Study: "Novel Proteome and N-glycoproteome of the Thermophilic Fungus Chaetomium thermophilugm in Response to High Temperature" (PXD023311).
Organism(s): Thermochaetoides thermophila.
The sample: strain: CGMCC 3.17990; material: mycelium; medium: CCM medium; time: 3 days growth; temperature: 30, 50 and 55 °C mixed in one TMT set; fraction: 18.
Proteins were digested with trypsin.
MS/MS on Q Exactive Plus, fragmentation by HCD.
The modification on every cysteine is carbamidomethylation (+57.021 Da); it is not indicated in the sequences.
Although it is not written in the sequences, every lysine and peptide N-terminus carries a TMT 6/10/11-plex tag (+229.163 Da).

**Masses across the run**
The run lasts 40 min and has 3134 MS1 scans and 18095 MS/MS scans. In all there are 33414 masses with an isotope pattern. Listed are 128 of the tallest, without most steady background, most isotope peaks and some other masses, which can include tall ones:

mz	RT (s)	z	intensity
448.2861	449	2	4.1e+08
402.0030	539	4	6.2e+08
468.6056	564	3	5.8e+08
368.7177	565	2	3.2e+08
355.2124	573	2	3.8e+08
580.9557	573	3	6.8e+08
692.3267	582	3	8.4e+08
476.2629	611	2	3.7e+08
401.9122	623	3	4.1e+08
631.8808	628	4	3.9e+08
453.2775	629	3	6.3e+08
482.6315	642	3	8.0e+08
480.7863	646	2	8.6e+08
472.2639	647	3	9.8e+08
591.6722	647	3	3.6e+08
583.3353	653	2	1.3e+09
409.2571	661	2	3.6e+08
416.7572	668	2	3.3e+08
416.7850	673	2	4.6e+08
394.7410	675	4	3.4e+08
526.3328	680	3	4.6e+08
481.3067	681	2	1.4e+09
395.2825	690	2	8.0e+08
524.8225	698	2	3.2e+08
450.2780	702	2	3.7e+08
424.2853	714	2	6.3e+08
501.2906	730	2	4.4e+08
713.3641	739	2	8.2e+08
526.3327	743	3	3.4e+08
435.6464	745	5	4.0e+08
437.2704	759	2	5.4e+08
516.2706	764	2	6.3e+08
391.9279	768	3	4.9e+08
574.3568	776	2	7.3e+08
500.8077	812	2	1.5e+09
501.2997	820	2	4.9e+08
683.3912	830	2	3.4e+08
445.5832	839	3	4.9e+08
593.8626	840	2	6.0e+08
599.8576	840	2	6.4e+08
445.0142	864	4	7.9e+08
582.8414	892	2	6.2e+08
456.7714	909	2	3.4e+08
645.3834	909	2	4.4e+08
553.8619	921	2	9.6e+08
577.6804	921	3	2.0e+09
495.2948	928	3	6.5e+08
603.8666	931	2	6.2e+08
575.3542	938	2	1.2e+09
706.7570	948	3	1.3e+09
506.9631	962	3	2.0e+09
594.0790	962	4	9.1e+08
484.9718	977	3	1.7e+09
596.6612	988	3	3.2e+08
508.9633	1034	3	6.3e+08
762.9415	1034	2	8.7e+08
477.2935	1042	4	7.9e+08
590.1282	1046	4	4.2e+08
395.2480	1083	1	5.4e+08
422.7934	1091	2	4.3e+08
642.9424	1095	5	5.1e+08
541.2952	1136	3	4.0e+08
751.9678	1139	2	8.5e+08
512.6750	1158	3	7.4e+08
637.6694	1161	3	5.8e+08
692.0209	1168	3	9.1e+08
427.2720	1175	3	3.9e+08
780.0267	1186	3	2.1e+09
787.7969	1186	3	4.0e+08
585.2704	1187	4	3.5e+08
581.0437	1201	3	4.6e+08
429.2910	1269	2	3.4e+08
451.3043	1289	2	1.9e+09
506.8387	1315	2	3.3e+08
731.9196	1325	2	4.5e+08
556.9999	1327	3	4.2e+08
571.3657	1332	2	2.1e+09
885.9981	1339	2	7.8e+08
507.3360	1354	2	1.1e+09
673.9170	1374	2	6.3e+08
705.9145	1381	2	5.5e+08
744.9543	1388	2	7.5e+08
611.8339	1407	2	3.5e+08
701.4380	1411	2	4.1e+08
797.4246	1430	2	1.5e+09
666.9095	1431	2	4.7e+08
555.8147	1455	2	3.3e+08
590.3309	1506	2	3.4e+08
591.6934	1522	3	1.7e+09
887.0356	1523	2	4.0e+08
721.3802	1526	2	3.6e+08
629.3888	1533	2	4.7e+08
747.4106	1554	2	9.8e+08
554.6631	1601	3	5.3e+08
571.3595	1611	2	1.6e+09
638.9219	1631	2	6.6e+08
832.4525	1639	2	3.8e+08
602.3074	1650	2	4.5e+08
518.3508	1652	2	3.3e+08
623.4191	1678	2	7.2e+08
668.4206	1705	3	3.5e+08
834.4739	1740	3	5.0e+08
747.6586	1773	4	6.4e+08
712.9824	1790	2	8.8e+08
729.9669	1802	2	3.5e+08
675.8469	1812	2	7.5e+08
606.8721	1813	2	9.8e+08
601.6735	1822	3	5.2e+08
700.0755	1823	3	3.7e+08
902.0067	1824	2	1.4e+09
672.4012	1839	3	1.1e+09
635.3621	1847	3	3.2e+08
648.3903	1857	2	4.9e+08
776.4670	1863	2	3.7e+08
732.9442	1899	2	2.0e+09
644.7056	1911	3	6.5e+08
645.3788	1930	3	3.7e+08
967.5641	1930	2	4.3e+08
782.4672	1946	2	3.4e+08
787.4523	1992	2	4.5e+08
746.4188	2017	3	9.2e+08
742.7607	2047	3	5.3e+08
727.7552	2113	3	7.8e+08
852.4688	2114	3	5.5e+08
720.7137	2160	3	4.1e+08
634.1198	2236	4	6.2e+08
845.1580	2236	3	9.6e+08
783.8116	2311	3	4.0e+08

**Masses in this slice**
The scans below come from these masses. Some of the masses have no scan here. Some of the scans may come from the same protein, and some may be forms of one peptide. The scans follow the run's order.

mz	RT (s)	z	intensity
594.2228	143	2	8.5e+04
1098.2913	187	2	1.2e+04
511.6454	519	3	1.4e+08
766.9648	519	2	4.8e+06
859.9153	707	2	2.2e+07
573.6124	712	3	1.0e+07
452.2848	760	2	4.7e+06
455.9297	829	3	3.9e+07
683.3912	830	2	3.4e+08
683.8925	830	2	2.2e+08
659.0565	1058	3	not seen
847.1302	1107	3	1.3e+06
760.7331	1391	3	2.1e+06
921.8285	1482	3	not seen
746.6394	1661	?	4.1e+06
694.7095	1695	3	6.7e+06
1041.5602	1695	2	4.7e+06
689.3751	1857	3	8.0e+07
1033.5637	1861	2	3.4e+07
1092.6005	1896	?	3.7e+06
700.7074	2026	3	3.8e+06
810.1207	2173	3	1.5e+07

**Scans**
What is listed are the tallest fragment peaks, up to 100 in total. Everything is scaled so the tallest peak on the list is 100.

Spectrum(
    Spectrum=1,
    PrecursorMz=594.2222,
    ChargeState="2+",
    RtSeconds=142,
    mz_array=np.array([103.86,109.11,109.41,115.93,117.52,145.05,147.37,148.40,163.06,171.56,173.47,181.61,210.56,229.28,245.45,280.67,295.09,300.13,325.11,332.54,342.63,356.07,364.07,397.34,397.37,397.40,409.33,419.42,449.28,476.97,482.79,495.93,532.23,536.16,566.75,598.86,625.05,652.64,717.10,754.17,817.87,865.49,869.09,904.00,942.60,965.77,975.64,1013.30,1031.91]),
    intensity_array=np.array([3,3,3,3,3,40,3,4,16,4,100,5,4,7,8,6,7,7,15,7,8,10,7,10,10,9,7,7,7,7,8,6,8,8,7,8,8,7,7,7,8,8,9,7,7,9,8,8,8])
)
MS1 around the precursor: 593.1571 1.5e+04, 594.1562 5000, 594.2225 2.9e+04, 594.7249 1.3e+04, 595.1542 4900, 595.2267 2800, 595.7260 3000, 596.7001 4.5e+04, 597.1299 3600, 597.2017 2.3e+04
Possible peptides: unassigned

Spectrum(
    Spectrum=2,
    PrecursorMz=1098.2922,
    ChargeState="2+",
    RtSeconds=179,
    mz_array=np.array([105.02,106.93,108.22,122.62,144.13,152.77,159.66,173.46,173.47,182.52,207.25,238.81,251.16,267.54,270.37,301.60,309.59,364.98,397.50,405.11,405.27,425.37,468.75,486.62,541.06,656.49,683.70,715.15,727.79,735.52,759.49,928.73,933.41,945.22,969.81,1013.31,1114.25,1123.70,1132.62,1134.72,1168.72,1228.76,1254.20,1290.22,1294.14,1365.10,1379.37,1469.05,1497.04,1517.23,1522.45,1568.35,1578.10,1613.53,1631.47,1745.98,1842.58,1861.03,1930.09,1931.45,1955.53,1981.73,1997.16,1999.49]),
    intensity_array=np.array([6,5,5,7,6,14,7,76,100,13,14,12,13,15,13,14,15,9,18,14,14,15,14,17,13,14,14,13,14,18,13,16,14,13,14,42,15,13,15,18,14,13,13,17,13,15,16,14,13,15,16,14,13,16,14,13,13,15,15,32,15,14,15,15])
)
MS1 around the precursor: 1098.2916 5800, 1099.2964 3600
Possible peptides: no peptide assigned

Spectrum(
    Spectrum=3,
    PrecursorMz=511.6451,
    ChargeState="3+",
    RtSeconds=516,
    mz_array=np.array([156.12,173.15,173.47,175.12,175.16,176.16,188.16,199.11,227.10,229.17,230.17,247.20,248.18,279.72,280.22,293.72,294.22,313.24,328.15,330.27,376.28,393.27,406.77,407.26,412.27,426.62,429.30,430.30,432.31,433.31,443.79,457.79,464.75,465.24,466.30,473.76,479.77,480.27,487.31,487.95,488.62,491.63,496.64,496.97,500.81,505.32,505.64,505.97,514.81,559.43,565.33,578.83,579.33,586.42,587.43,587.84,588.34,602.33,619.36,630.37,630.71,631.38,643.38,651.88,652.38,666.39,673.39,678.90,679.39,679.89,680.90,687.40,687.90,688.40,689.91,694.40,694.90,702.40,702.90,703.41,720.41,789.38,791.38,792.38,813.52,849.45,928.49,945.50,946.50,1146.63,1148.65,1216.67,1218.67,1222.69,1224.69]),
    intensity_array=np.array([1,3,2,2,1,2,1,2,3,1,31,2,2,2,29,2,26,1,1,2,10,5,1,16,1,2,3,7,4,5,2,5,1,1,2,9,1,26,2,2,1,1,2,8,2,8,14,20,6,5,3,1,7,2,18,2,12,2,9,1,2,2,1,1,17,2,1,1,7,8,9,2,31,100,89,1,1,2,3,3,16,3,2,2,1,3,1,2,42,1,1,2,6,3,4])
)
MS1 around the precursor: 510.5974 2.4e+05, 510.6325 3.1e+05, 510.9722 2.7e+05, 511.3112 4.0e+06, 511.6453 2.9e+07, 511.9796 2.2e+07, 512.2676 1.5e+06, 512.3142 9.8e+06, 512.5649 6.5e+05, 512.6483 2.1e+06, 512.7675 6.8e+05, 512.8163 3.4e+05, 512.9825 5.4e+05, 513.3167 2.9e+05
Possible peptides: {"KPETNEK": "secure, 99%"}
Source protein: RRM domain-containing protein (CTHT_0034440, G0S6C7, Chaetomium thermophilum)
Peak assignments:
230.17: whole tag
294.22: b1++
328.15: int. PET
376.28: y1
407.26: b3++
457.79: b4++
464.75: y6-H2O++
465.24: y6-NH3++
473.76: y6++
487.31: y2-H2O
505.32: y2
505.64: prec-H2O+++
505.97: prec-NH3+++
514.81: b5++
559.43: a1
579.33: b6++
587.43: b1
602.33: y3-NH3
619.36: y3
702.40: y4-H2O
720.41: y4
813.52: b3
849.45: y5
928.49: y6-H2O
946.50: y6

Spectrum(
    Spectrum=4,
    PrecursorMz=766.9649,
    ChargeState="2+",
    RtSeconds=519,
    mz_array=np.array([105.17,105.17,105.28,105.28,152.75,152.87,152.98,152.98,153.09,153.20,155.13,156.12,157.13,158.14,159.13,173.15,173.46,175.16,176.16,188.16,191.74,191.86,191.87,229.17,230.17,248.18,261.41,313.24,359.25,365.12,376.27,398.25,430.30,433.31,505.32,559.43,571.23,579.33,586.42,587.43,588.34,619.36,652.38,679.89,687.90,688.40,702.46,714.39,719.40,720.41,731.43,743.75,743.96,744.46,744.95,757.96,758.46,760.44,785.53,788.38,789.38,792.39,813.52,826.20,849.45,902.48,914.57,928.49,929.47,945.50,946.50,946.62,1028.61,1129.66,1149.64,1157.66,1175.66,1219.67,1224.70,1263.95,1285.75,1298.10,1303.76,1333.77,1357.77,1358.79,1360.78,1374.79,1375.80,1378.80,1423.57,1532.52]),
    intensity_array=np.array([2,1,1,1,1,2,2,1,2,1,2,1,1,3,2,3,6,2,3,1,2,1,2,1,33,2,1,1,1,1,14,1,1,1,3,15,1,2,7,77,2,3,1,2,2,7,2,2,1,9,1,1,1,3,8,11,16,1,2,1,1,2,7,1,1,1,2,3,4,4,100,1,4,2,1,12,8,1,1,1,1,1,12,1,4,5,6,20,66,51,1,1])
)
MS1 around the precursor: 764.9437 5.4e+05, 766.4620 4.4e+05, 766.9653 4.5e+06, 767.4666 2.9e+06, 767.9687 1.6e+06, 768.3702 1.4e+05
Same neutral mass as scan 3, in a different charge state and at about the same time. Recurring here: that scan's b3, b6++, y1, y2, y3, y4, y5 and y6.
Possible peptides: {"KPETNEK": "secure, 99%"}
Source protein: RRM domain-containing protein (CTHT_0034440, G0S6C7, Chaetomium thermophilum)
Peak assignments:
230.17: whole tag
359.25: y1-NH3
376.27: y1
505.32: y2
559.43: a1
571.23: int. PETNE
579.33: b6++
587.43: b1
619.36: y3
720.41: y4
757.96: prec-H2O++
758.46: prec-NH3++
785.53: a3
813.52: b3
849.45: y5
914.57: b4
928.49: y6-H2O
929.47: y6-NH3
946.50: y6
1028.61: b5
1129.66: a6
1157.66: b6

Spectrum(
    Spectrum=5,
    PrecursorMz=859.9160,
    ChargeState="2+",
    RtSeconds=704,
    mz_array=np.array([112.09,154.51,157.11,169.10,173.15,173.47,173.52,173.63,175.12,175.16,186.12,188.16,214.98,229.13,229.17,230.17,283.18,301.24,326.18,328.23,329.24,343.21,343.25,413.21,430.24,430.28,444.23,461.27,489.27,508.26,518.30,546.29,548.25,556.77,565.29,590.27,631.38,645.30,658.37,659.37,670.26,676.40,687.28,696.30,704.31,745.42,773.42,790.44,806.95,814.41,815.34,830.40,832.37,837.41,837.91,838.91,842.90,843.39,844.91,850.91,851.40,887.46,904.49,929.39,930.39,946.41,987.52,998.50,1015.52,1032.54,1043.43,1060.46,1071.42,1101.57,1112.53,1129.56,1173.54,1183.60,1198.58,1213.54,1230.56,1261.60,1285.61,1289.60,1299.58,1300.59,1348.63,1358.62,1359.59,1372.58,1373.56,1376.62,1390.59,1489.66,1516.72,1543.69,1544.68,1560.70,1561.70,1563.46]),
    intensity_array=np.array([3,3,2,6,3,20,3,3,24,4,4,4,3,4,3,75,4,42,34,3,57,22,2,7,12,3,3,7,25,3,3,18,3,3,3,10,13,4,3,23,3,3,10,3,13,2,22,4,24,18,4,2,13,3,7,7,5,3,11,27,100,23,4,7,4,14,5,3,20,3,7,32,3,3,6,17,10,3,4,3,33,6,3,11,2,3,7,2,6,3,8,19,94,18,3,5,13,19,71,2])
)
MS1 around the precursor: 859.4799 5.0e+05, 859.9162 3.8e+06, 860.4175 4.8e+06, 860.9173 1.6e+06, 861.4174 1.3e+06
Possible peptides: {"VCGLNNQNCSPAR": "secure, 99%"}
Source protein: Uncharacterized protein (CTHT_0015110, G0S1W9, Chaetomium thermophilum)
Peak assignments:
112.09: Imm-R-NH3
157.11: y1-H2O
169.10: int. PA
175.12: y1
229.13: y2-NH3
230.17: whole tag
301.24: a1
326.18: y3-NH3
329.24: b1
343.21: y3
413.21: y4-NH3
430.24: y4
461.27: a2
489.27: b2
518.30: a3
546.29: b3
590.27: y5
631.38: a4
659.37: b4
687.28: y6-NH3
704.31: y6
745.42: a5
773.42: b5
815.34: y7-NH3
832.37: y7
850.91: prec-H2O++
851.40: prec-NH3++
887.46: b6
929.39: y8-NH3
946.41: y8
987.52: a7
998.50: b7-NH3
1015.52: b7
1043.43: y9-NH3
1060.46: y9
1101.57: a8
1112.53: b8-NH3
1129.56: b8
1173.54: y10
1213.54: y11-NH3
1230.56: y11
1261.60: a9
1289.60: b9
1348.63: a10
1358.62: b10-H2O
1359.59: b10-NH3
1372.58: y12-H2O
1373.56: y12-NH3
1376.62: b10
1390.59: y12

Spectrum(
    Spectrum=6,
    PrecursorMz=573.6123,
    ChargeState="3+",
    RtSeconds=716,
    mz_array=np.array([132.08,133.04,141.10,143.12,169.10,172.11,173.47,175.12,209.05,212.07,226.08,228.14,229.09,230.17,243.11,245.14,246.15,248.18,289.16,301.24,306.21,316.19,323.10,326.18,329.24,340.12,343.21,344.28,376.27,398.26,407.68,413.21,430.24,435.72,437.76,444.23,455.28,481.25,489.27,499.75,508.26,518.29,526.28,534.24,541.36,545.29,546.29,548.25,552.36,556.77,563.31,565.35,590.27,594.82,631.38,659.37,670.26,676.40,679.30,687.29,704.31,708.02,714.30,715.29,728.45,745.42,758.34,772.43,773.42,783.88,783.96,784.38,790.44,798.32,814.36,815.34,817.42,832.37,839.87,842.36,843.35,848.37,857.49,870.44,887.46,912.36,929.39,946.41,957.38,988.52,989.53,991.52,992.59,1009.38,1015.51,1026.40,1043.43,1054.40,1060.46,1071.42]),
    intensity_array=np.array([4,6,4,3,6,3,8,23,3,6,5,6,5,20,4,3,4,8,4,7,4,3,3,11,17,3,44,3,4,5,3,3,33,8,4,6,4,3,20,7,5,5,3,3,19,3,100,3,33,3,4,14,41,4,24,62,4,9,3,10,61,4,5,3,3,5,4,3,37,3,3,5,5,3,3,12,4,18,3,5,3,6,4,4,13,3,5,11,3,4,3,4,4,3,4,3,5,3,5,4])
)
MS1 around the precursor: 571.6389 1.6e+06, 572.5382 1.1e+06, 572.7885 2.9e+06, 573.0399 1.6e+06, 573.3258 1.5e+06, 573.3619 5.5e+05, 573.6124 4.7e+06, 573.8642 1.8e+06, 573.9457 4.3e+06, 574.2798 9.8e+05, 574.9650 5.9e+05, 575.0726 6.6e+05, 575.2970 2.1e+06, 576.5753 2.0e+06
Same neutral mass as scan 5, in a different charge state and at about the same time. The peaks in common include scan 5's y1, y3, y4, y5, y6, y7, y8 and y9.
Possible peptides: {"VCGLNNQNCSPAR": "secure, 99%"}
Source protein: Uncharacterized protein (CTHT_0015110, G0S1W9, Chaetomium thermophilum)
Peak assignments:
133.04: Imm-C(cam)
141.10: int. PA-CO
169.10: int. PA
172.11: y3++
175.12: y1
228.14: y2-H2O
229.09: int. NN
230.17: whole tag
243.11: int. NQ
246.15: y2
301.24: a1
326.18: y3-NH3
329.24: b1
343.21: y3
407.68: y7-H2O++
413.21: y4-NH3
430.24: y4
489.27: b2
518.29: a3
546.29: b3
590.27: y5
631.38: a4
659.37: b4
687.29: y6-NH3
704.31: y6
745.42: a5
773.42: b5
814.36: y7-H2O
815.34: y7-NH3
832.37: y7
870.44: b6-NH3
887.46: b6
929.39: y8-NH3
946.41: y8
1015.51: b7
1043.43: y9-NH3
1060.46: y9

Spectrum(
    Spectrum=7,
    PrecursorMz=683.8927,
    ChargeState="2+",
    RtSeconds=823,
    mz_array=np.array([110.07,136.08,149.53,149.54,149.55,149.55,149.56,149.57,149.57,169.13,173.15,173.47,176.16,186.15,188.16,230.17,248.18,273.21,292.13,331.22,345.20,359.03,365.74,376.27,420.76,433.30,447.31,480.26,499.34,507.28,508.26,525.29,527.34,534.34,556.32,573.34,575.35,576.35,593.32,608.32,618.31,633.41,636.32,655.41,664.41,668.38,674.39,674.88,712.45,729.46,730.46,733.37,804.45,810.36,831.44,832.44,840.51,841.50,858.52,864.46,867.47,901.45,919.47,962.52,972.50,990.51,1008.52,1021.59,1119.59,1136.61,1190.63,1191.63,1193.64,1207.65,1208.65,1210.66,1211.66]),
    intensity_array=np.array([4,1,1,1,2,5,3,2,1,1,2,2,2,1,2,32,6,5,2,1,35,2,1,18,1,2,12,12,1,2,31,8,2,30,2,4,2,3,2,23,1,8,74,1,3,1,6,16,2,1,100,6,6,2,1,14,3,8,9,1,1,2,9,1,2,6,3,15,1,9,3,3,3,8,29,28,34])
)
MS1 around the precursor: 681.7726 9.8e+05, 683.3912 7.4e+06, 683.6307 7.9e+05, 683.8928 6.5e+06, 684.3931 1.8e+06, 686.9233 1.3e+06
Possible peptides: {"DYQPVSAK with an M+1 precursor": "secure, 99%"}
Source protein: RRM domain-containing protein (CTHT_0034440, G0S6C7, Chaetomium thermophilum)
Peak assignments:
136.08: Imm-Y
230.17: whole tag
292.13: int. YQ
345.20: b1
365.74: y5++
376.27: y1
420.76: y6-H2O++
447.31: y2
480.26: a2
508.26: b2
534.34: y3
608.32: a3
618.31: b3-H2O
633.41: y4
636.32: b3
674.39: prec-H2O++
674.88: prec-NH3++
712.45: y5-H2O
730.46: y5
733.37: b4
804.45: a5
832.44: b5
840.51: y6-H2O
841.50: y6-NH3
858.52: y6
901.45: b6-H2O
919.47: b6
962.52: a7
972.50: b7-H2O
990.51: b7
1021.59: y7

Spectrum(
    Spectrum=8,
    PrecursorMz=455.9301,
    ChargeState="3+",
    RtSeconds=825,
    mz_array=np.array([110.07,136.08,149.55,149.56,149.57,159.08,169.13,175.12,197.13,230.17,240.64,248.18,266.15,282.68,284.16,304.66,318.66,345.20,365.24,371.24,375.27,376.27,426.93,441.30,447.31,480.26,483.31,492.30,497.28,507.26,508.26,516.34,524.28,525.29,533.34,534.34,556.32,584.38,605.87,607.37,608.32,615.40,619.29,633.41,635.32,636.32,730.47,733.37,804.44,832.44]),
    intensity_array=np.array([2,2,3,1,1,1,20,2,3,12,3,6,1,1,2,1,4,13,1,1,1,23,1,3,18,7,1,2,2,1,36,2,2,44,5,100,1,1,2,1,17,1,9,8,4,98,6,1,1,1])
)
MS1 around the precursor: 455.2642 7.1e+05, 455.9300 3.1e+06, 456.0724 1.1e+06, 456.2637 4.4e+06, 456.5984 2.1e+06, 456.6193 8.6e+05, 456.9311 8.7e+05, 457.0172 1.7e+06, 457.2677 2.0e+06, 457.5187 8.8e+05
Possible peptides: {"DYQPVSAK": "secure, 99%"}
Source protein: RRM domain-containing protein (CTHT_0034440, G0S6C7, Chaetomium thermophilum)
Peak assignments:
136.08: Imm-Y
159.08: int. SA
169.13: int. PV-CO
197.13: int. PV
230.17: whole tag
266.15: int. PVS-H2O
284.16: int. PVS
345.20: b1
376.27: y1
447.31: y2
480.26: a2
508.26: b2
516.34: y3-H2O
534.34: y3
608.32: a3
615.40: y4-H2O
619.29: b3-NH3
633.41: y4
636.32: b3
730.47: y5
733.37: b4
804.44: a5
832.44: b5

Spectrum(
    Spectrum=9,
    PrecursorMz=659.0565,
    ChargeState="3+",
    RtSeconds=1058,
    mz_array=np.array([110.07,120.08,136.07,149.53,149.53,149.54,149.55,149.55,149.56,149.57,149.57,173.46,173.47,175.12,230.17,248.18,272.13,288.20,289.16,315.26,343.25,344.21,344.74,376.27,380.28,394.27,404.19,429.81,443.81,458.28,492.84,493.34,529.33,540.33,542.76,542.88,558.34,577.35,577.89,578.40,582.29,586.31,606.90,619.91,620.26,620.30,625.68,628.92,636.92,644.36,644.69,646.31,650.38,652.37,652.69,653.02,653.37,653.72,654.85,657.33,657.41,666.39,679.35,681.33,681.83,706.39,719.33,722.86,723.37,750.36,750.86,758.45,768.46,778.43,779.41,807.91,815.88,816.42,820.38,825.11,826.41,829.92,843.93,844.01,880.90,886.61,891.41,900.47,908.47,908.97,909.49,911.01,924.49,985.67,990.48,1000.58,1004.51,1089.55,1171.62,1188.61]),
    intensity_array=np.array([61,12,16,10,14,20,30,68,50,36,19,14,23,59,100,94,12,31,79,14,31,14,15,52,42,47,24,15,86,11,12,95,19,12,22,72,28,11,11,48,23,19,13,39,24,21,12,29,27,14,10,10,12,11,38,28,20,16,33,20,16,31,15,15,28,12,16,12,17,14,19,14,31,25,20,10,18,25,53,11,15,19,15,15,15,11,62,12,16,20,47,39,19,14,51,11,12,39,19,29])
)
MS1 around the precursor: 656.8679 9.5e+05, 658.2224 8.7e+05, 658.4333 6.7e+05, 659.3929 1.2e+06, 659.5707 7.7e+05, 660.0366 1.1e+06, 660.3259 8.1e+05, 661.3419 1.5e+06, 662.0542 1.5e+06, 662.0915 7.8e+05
Possible peptides: {"KTVVVVATVTDDNR": "secure, 99%"}
Source protein: Ribosomal protein L18-like protein (CTHT_0045230, G0S9B5, Chaetomium thermophilum)
Peak assignments:
175.12: y1
230.17: whole tag
272.13: y2-NH3
289.16: y2
344.74: b2++
394.27: b3++
404.19: y3
443.81: b4++
493.34: b5++
542.88: b6++
578.40: b7++
619.91: b8-H2O++
620.26: y5
628.92: b8++
719.33: y6
820.38: y7
844.01: b12++
886.61: b4
891.41: y8
985.67: b5
990.48: y9
1089.55: y10
1188.61: y11

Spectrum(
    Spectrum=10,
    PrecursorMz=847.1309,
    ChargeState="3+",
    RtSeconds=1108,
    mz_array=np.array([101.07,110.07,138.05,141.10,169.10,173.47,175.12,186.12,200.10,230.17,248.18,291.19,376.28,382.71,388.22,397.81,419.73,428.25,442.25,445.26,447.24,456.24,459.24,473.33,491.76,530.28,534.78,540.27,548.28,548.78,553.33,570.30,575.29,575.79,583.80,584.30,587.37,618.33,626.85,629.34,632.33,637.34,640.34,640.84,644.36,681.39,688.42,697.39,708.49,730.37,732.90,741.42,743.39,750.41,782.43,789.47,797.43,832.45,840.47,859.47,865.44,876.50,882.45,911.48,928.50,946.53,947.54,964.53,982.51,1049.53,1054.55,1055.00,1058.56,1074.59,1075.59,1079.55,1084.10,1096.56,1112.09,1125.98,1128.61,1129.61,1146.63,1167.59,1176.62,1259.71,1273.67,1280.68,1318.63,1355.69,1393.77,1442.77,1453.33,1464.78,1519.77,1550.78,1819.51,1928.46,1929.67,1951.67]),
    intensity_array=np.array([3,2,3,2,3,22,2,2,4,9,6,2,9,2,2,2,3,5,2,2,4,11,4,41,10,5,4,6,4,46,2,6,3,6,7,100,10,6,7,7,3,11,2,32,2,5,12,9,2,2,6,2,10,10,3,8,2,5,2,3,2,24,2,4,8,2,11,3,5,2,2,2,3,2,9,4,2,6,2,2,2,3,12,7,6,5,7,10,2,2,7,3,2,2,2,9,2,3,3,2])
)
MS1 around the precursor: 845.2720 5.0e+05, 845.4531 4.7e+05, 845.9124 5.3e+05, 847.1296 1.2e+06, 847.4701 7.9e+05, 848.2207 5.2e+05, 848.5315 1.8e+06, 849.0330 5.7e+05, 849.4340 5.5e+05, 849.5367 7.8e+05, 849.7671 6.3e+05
Possible peptides: {"VSHQTEANALIAQASTTNPK": "secure, 99%"}
Source protein: Peptide hydrolase (CTHT_0046490, G0S9N1, Chaetomium thermophilum)
Peak assignments:
101.07: Imm-Q
110.07: Imm-H
200.10: int. AQ
230.17: whole tag
376.28: y1
382.71: b5-H2O++
447.24: b6-H2O++
456.24: b6++
473.33: y2
491.76: b7++
540.27: b8-NH3++
548.78: b8++
553.33: b3
575.29: b9-H2O++
575.79: b9-NH3++
584.30: b9++
587.37: y3
632.33: b10-NH3++
640.84: b10++
681.39: b4
688.42: y4
697.39: b11++
732.90: b12++
782.43: b5
789.47: y5
832.45: b14++
859.47: y6-NH3
876.50: y6
911.48: b6
947.54: y7
982.51: b7
1058.56: y8-NH3
1075.59: y8
1096.56: b8
1128.61: y9-H2O
1129.61: y9-NH3
1146.63: y9
1167.59: b9
1259.71: y10
1280.68: b10
1393.77: b11

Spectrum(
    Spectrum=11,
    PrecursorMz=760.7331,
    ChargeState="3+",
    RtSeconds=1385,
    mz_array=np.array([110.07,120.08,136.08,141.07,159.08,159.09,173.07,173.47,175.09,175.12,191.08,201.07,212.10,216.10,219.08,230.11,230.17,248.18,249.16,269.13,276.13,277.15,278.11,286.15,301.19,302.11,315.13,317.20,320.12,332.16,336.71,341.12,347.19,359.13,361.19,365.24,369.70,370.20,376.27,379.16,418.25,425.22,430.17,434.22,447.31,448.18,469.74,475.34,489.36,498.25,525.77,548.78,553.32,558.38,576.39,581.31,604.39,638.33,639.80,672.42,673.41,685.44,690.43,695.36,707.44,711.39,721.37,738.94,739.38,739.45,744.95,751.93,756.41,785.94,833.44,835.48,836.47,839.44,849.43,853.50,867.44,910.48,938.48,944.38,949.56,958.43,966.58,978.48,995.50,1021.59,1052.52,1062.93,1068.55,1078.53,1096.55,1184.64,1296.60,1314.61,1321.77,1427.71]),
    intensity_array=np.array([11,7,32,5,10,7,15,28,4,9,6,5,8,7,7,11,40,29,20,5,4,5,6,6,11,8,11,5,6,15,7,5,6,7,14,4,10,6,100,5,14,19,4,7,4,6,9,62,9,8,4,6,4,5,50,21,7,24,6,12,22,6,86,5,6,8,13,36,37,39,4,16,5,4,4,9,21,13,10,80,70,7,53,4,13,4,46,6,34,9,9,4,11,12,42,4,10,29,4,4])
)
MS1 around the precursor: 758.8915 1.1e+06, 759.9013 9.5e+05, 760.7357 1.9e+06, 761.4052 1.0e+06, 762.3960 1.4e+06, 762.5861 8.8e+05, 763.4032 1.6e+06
Possible peptides: {"STYGTQAGTW[Dioxidation]LYNTVK": "probable, 90%"}
Source protein: Peptide hydrolase (CTHT_0046490, G0S9N1, Chaetomium thermophilum)
Peak assignments:
136.08: Imm-Y
141.07: int. GT-H2O
159.08: int. GT
159.09: Imm-W
212.10: int. TQ-H2O
216.10: int. NT
230.11: int. TQ
230.17: whole tag
249.16: int. LY-CO
277.15: int. LY
278.11: int. YN
302.11: int. TW[Dioxidation]-H2O
317.20: b1
320.12: int. TW[Dioxidation]
332.16: int. W[Dioxidation]L
336.71: y4-H2O++
376.27: y1
379.16: int. YNT
418.25: b2
448.18: int. AGTW[Dioxidation]
475.34: y2
553.32: a3
558.38: y3-H2O
576.39: y3
581.31: b3
638.33: b4
672.42: y4-H2O
673.41: y4-NH3
690.43: y4
711.39: a5
721.37: b5-H2O
739.38: b5
835.48: y5-H2O
836.47: y5-NH3
839.44: a6
849.43: b6-H2O
853.50: y5
867.44: b6
910.48: a7
938.48: b7
949.56: y6-NH3
966.58: y6
995.50: b8
1068.55: a9
1078.53: b9-H2O
1096.55: b9
1184.64: y7
1296.60: b10-H2O
1314.61: b10
1427.71: b11

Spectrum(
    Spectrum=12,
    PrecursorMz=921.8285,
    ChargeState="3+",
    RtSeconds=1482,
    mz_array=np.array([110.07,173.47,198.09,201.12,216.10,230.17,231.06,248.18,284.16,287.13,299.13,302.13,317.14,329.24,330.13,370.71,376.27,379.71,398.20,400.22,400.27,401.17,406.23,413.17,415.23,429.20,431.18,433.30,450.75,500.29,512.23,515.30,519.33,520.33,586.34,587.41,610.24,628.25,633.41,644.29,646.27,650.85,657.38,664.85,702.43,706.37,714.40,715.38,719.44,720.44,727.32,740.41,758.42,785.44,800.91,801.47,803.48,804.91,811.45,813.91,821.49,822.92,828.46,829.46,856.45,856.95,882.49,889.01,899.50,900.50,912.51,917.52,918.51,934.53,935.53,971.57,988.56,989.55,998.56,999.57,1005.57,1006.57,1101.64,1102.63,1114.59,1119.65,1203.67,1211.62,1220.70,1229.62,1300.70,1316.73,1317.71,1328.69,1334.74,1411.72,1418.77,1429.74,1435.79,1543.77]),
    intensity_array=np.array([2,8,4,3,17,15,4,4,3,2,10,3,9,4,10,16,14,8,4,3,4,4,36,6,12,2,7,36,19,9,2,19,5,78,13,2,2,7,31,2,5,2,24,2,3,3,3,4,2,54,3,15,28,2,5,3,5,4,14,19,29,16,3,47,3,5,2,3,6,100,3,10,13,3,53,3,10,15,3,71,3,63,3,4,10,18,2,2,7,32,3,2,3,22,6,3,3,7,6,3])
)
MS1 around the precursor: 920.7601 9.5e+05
Possible peptides: {"VADAATAAVN[Deamidated]DVTNTLANTSISGK": "secure, 99%"}
Source protein: RRM domain-containing protein (CTHT_0034440, G0S6C7, Chaetomium thermophilum)
Peak assignments:
198.09: int. TN-H2O
201.12: int. VT
216.10: int. TN
230.17: whole tag
231.06: int. N[Deamidated]D
287.13: int. ANT
299.13: int. TNT-H2O
317.14: int. TNT
329.24: b1
330.13: int. VN[Deamidated]D
376.27: y1
400.22: int. NTLA
400.27: b2
401.17: int. AVN[Deamidated]D
429.20: int. VN[Deamidated]DV
431.18: int. N[Deamidated]DVT
433.30: y2
515.30: b3
520.33: y3
586.34: b4
633.41: y4
657.38: b5
702.43: y5-H2O
720.44: y5
740.41: b6-H2O
758.42: b6
801.47: a7
803.48: y6-H2O
811.45: b7-H2O
821.49: y6
829.46: b7
882.49: b8-H2O
900.50: b8
917.52: y7-H2O
918.51: y7-NH3
935.53: y7
971.57: a9
988.56: y8-H2O
989.55: y8-NH3
999.57: b9
1006.57: y8
1101.64: y9-H2O
1102.63: y9-NH3
1114.59: b10
1119.65: y9
1203.67: y10-NH3
1211.62: b11-H2O
1220.70: y10
1229.62: b11
1300.70: a12
1316.73: y11-H2O
1317.71: y11-NH3
1328.69: b12
1334.74: y11
1411.72: b13-H2O
1418.77: y12-NH3
1429.74: b13
1435.79: y12
1543.77: b14

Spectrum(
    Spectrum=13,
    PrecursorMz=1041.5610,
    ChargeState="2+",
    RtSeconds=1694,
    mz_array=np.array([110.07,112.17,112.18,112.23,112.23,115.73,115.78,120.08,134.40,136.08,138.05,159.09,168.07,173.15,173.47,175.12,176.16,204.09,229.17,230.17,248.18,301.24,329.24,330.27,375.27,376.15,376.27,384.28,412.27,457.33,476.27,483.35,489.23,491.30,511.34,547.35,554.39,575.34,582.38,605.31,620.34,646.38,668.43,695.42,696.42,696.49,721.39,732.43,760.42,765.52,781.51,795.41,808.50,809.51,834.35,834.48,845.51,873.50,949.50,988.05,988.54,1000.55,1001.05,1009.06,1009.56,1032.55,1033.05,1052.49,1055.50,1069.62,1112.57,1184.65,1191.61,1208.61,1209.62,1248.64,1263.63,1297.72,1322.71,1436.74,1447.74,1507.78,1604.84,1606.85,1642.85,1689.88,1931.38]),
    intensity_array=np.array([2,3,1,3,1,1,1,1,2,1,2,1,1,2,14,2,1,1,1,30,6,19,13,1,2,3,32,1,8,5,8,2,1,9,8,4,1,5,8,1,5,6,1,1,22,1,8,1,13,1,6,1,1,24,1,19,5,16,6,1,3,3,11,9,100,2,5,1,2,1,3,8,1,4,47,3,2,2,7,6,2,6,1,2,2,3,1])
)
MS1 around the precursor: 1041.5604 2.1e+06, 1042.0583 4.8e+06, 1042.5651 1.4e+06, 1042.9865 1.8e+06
Possible peptides: {"VM[Oxidation]VANLPYDLTEDK": "secure, 99%"}
Source protein: RRM domain-containing protein (CTHT_0034440, G0S6C7, Chaetomium thermophilum)
Peak assignments:
136.08: Imm-Y
230.17: whole tag
301.24: a1
329.24: b1
376.15: int. PYD
376.27: y1
412.27: b2-CH4SO
476.27: b2
489.23: int. LPYD
491.30: y2
511.34: b3-CH4SO
547.35: a3
575.34: b3
582.38: b4-CH4SO
605.31: y8++
620.34: y3
646.38: b4
696.42: b5-CH4SO
721.39: y4
732.43: a5
760.42: b5
795.41: y12-NH3++
809.51: b6-CH4SO
834.48: y5
845.51: a6
873.50: b6
949.50: y6
1009.56: prec-CH4SO++
1032.55: prec-H2O++
1033.05: prec-NH3++
1069.62: b8-CH4SO
1112.57: y7
1184.65: b9-CH4SO
1191.61: y8-H2O
1209.62: y8
1248.64: b9
1297.72: b10-CH4SO
1322.71: y9
1436.74: y10
1507.78: y11
1606.85: y12
1642.85: b13-CH4SO
1689.88: y13-CH4SO

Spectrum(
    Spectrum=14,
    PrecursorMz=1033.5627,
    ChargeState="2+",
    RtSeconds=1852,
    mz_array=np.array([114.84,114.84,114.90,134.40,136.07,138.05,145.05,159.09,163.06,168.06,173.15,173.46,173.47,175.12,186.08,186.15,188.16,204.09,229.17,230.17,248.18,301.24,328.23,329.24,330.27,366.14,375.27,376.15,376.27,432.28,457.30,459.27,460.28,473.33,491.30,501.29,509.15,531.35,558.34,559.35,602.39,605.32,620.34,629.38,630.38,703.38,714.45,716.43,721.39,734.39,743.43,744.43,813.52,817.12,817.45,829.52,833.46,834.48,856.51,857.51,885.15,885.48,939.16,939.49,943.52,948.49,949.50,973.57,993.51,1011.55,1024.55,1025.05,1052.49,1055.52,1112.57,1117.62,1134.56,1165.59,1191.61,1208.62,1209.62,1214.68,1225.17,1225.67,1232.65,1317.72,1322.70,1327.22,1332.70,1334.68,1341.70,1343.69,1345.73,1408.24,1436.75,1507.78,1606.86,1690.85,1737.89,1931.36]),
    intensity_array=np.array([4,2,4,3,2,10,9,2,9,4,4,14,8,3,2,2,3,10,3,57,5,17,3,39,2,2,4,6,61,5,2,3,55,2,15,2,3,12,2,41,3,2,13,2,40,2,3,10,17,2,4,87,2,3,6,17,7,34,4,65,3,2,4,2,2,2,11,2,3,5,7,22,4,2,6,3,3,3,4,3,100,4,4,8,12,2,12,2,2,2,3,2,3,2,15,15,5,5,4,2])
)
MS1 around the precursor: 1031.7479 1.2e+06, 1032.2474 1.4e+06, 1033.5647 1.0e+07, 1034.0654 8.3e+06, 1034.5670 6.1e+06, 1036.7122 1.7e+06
Relative to scan 13, the neutral mass is about 16.00 Da lighter. The peaks in common include scan 13's y6, y7, y8, y8++, y9, y10, y11 and y12. Moved by the same mass: that scan's b2 to 460.28, b3 to 559.35, b4 to 630.38, b5 to 744.43, b6 to 857.51.
Possible peptides: {"VMVANLPYDLTEDK": "secure, 99%"}
Source protein: RRM domain-containing protein (CTHT_0034440, G0S6C7, Chaetomium thermophilum)
Peak assignments:
136.07: Imm-Y
230.17: whole tag
301.24: a1
329.24: b1
376.15: int. PYD
376.27: y1
432.28: a2
460.28: b2
491.30: y2
531.35: a3
559.35: b3
602.39: a4
605.32: y8++
620.34: y3
630.38: b4
703.38: y4-H2O
716.43: a5
721.39: y4
744.43: b5
817.45: y5-NH3
829.52: a6
834.48: y5
857.51: b6
949.50: y6
1024.55: prec-H2O++
1025.05: prec-NH3++
1112.57: y7
1117.62: b8
1191.61: y8-H2O
1209.62: y8
1232.65: b9
1322.70: y9
1345.73: b10
1436.75: y10
1507.78: y11
1606.86: y12
1690.85: b13
1737.89: y13

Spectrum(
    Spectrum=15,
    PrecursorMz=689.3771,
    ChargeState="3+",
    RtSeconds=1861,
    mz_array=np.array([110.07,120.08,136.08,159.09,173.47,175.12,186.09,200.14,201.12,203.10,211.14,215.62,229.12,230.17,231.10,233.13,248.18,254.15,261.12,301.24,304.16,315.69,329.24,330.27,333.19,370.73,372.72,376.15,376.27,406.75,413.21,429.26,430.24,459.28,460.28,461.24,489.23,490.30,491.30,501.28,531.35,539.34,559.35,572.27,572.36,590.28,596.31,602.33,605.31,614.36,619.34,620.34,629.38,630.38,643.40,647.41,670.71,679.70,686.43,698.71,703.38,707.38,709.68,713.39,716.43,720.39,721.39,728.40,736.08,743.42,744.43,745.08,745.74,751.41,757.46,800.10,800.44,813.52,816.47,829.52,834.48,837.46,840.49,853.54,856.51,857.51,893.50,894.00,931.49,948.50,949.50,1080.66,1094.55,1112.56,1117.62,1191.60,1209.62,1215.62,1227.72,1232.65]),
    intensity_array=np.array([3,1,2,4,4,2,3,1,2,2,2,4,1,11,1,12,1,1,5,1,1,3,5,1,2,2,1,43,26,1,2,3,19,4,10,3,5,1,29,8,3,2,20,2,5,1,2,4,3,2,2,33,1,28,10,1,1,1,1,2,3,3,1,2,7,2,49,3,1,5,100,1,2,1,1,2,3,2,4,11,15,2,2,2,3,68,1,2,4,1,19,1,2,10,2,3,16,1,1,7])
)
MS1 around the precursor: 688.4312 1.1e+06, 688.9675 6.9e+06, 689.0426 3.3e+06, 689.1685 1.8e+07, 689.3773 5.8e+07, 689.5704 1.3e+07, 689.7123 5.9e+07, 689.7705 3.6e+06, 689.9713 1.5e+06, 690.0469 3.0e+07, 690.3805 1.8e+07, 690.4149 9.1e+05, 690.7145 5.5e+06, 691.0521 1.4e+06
The same neutral mass as scan 14, in a different charge state and at about the same time. Recurring here: scan 14's y2, y3, y4, y5, y6, y7, y8 and y8++.
Possible peptides: {"VMVANLPYDLTEDK": "secure, 99%"}
Source protein: RRM domain-containing protein (CTHT_0034440, G0S6C7, Chaetomium thermophilum)
Peak assignments:
136.08: Imm-Y
186.09: int. AN
201.12: int. DL-CO
203.10: int. TE-CO
211.14: int. LP
229.12: int. DL
230.17: whole tag
231.10: int. TE
233.13: int. PY-CO
261.12: int. PY
301.24: a1
329.24: b1
376.15: int. PYD
376.27: y1
460.28: b2
489.23: int. LPYD
491.30: y2
531.35: a3
559.35: b3
590.28: int. PYDLT
596.31: y8-H2O++
602.33: y3-H2O
605.31: y8++
620.34: y3
630.38: b4
703.38: y4-H2O
716.43: a5
721.39: y4
744.43: b5
816.47: y5-H2O
829.52: a6
834.48: y5
840.49: b6-NH3
857.51: b6
931.49: y6-H2O
949.50: y6
1094.55: y7-H2O
1112.56: y7
1117.62: b8
1191.60: y8-H2O
1209.62: y8
1215.62: b9-NH3
1232.65: b9

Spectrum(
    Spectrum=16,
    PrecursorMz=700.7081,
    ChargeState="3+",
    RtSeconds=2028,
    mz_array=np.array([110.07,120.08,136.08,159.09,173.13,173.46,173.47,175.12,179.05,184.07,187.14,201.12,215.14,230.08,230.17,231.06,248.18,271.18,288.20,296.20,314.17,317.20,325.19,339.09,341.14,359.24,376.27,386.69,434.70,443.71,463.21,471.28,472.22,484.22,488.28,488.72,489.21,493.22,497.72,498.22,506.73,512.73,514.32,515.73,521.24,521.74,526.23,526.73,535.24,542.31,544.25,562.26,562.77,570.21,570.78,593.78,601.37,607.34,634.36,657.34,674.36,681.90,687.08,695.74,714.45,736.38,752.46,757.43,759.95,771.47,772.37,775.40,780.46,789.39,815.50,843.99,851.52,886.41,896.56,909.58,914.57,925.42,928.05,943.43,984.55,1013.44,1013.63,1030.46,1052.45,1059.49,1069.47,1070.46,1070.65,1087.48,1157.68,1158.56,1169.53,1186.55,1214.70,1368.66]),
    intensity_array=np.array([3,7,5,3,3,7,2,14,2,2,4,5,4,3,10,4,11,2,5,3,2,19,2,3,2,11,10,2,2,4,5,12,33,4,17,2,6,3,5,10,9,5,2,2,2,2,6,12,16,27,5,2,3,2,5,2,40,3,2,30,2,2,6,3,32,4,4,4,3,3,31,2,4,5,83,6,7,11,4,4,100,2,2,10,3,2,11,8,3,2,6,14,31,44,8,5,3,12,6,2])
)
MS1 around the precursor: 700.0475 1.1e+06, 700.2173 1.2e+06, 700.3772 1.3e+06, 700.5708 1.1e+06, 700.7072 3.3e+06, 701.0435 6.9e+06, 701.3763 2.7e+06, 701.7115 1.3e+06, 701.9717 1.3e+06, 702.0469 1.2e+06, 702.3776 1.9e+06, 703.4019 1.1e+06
Possible peptides: {"SPGADDNGSGVVTILEALR": "secure, 99%"}
Source protein: Peptide hydrolase (CTHT_0046490, G0S9N1, Chaetomium thermophilum)
Peak assignments:
173.13: int. VT-CO
175.12: y1
187.14: int. TI-CO
201.12: int. VT
215.14: int. TI
230.08: int. DN
230.17: whole tag
231.06: int. DD
271.18: y2-NH3
288.20: y2
314.17: int. LEA
317.20: b1
341.14: int. PGAD
359.24: y3
471.28: b3
488.28: y4
514.32: a4
542.31: b4
570.21: int. PGADDN
601.37: y5
657.34: b5
714.45: y6
772.37: b6
815.50: y7
886.41: b7
896.56: y8-H2O
914.57: y8
925.42: b8-H2O
943.43: b8
1013.63: y9
1030.46: b9
1059.49: a10
1069.47: b10-H2O
1070.46: b10-NH3
1070.65: y10
1087.48: b10
1157.68: y11
1158.56: a11
1169.53: b11-NH3
1186.55: b11
1214.70: y12
1368.66: b13-H2O

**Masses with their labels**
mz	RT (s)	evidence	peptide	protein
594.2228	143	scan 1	unlabelled	-
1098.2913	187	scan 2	unlabelled	-
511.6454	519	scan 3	KPETNEK	RRM domain-containing protein (G0S6C7)
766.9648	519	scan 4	KPETNEK	RRM domain-containing protein (G0S6C7)
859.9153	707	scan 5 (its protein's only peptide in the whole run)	VCGLNNQNCSPAR	Uncharacterized protein (G0S1W9) (rests on one peptide)
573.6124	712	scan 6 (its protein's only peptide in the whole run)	VCGLNNQNCSPAR	Uncharacterized protein (G0S1W9) (rests on one peptide)
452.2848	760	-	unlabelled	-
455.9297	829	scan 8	DYQPVSAK	RRM domain-containing protein (G0S6C7)
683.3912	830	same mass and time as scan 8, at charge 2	DYQPVSAK	RRM domain-containing protein (G0S6C7)
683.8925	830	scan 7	DYQPVSAK with an M+1 precursor	RRM domain-containing protein (G0S6C7)
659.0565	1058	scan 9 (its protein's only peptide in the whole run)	KTVVVVATVTDDNR	Ribosomal protein L18-like protein (G0S9B5) (rests on one peptide)
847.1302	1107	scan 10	VSHQTEANALIAQASTTNPK	Peptide hydrolase (G0S9N1)
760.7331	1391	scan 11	STYGTQAGTW[Dioxidation]LYNTVK	Peptide hydrolase (G0S9N1)
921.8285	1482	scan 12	VADAATAAVN[Deamidated]DVTNTLANTSISGK	RRM domain-containing protein (G0S6C7)
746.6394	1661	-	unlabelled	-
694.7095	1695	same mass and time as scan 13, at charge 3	VM[Oxidation]VANLPYDLTEDK	RRM domain-containing protein (G0S6C7)
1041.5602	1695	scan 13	VM[Oxidation]VANLPYDLTEDK	RRM domain-containing protein (G0S6C7)
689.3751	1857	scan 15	VMVANLPYDLTEDK	RRM domain-containing protein (G0S6C7)
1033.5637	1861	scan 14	VMVANLPYDLTEDK	RRM domain-containing protein (G0S6C7)
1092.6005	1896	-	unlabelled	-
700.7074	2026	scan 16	SPGADDNGSGVVTILEALR	Peptide hydrolase (G0S9N1)
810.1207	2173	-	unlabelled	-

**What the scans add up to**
- Scans 3, 4, 7, 8, 12, 13, 14 and 15: 4 peptides of RRM domain-containing protein (CTHT_0034440, G0S6C7, Chaetomium thermophilum). These scans cover residues 8-31, 130-136, 244-257 and 264-271 of its 369 residues.
- Scans 10, 11 and 16: 3 peptides of Peptide hydrolase (CTHT_0046490, G0S9N1, Chaetomium thermophilum). These scans cover residues 100-119, 135-150 and 202-220 of its 374 residues.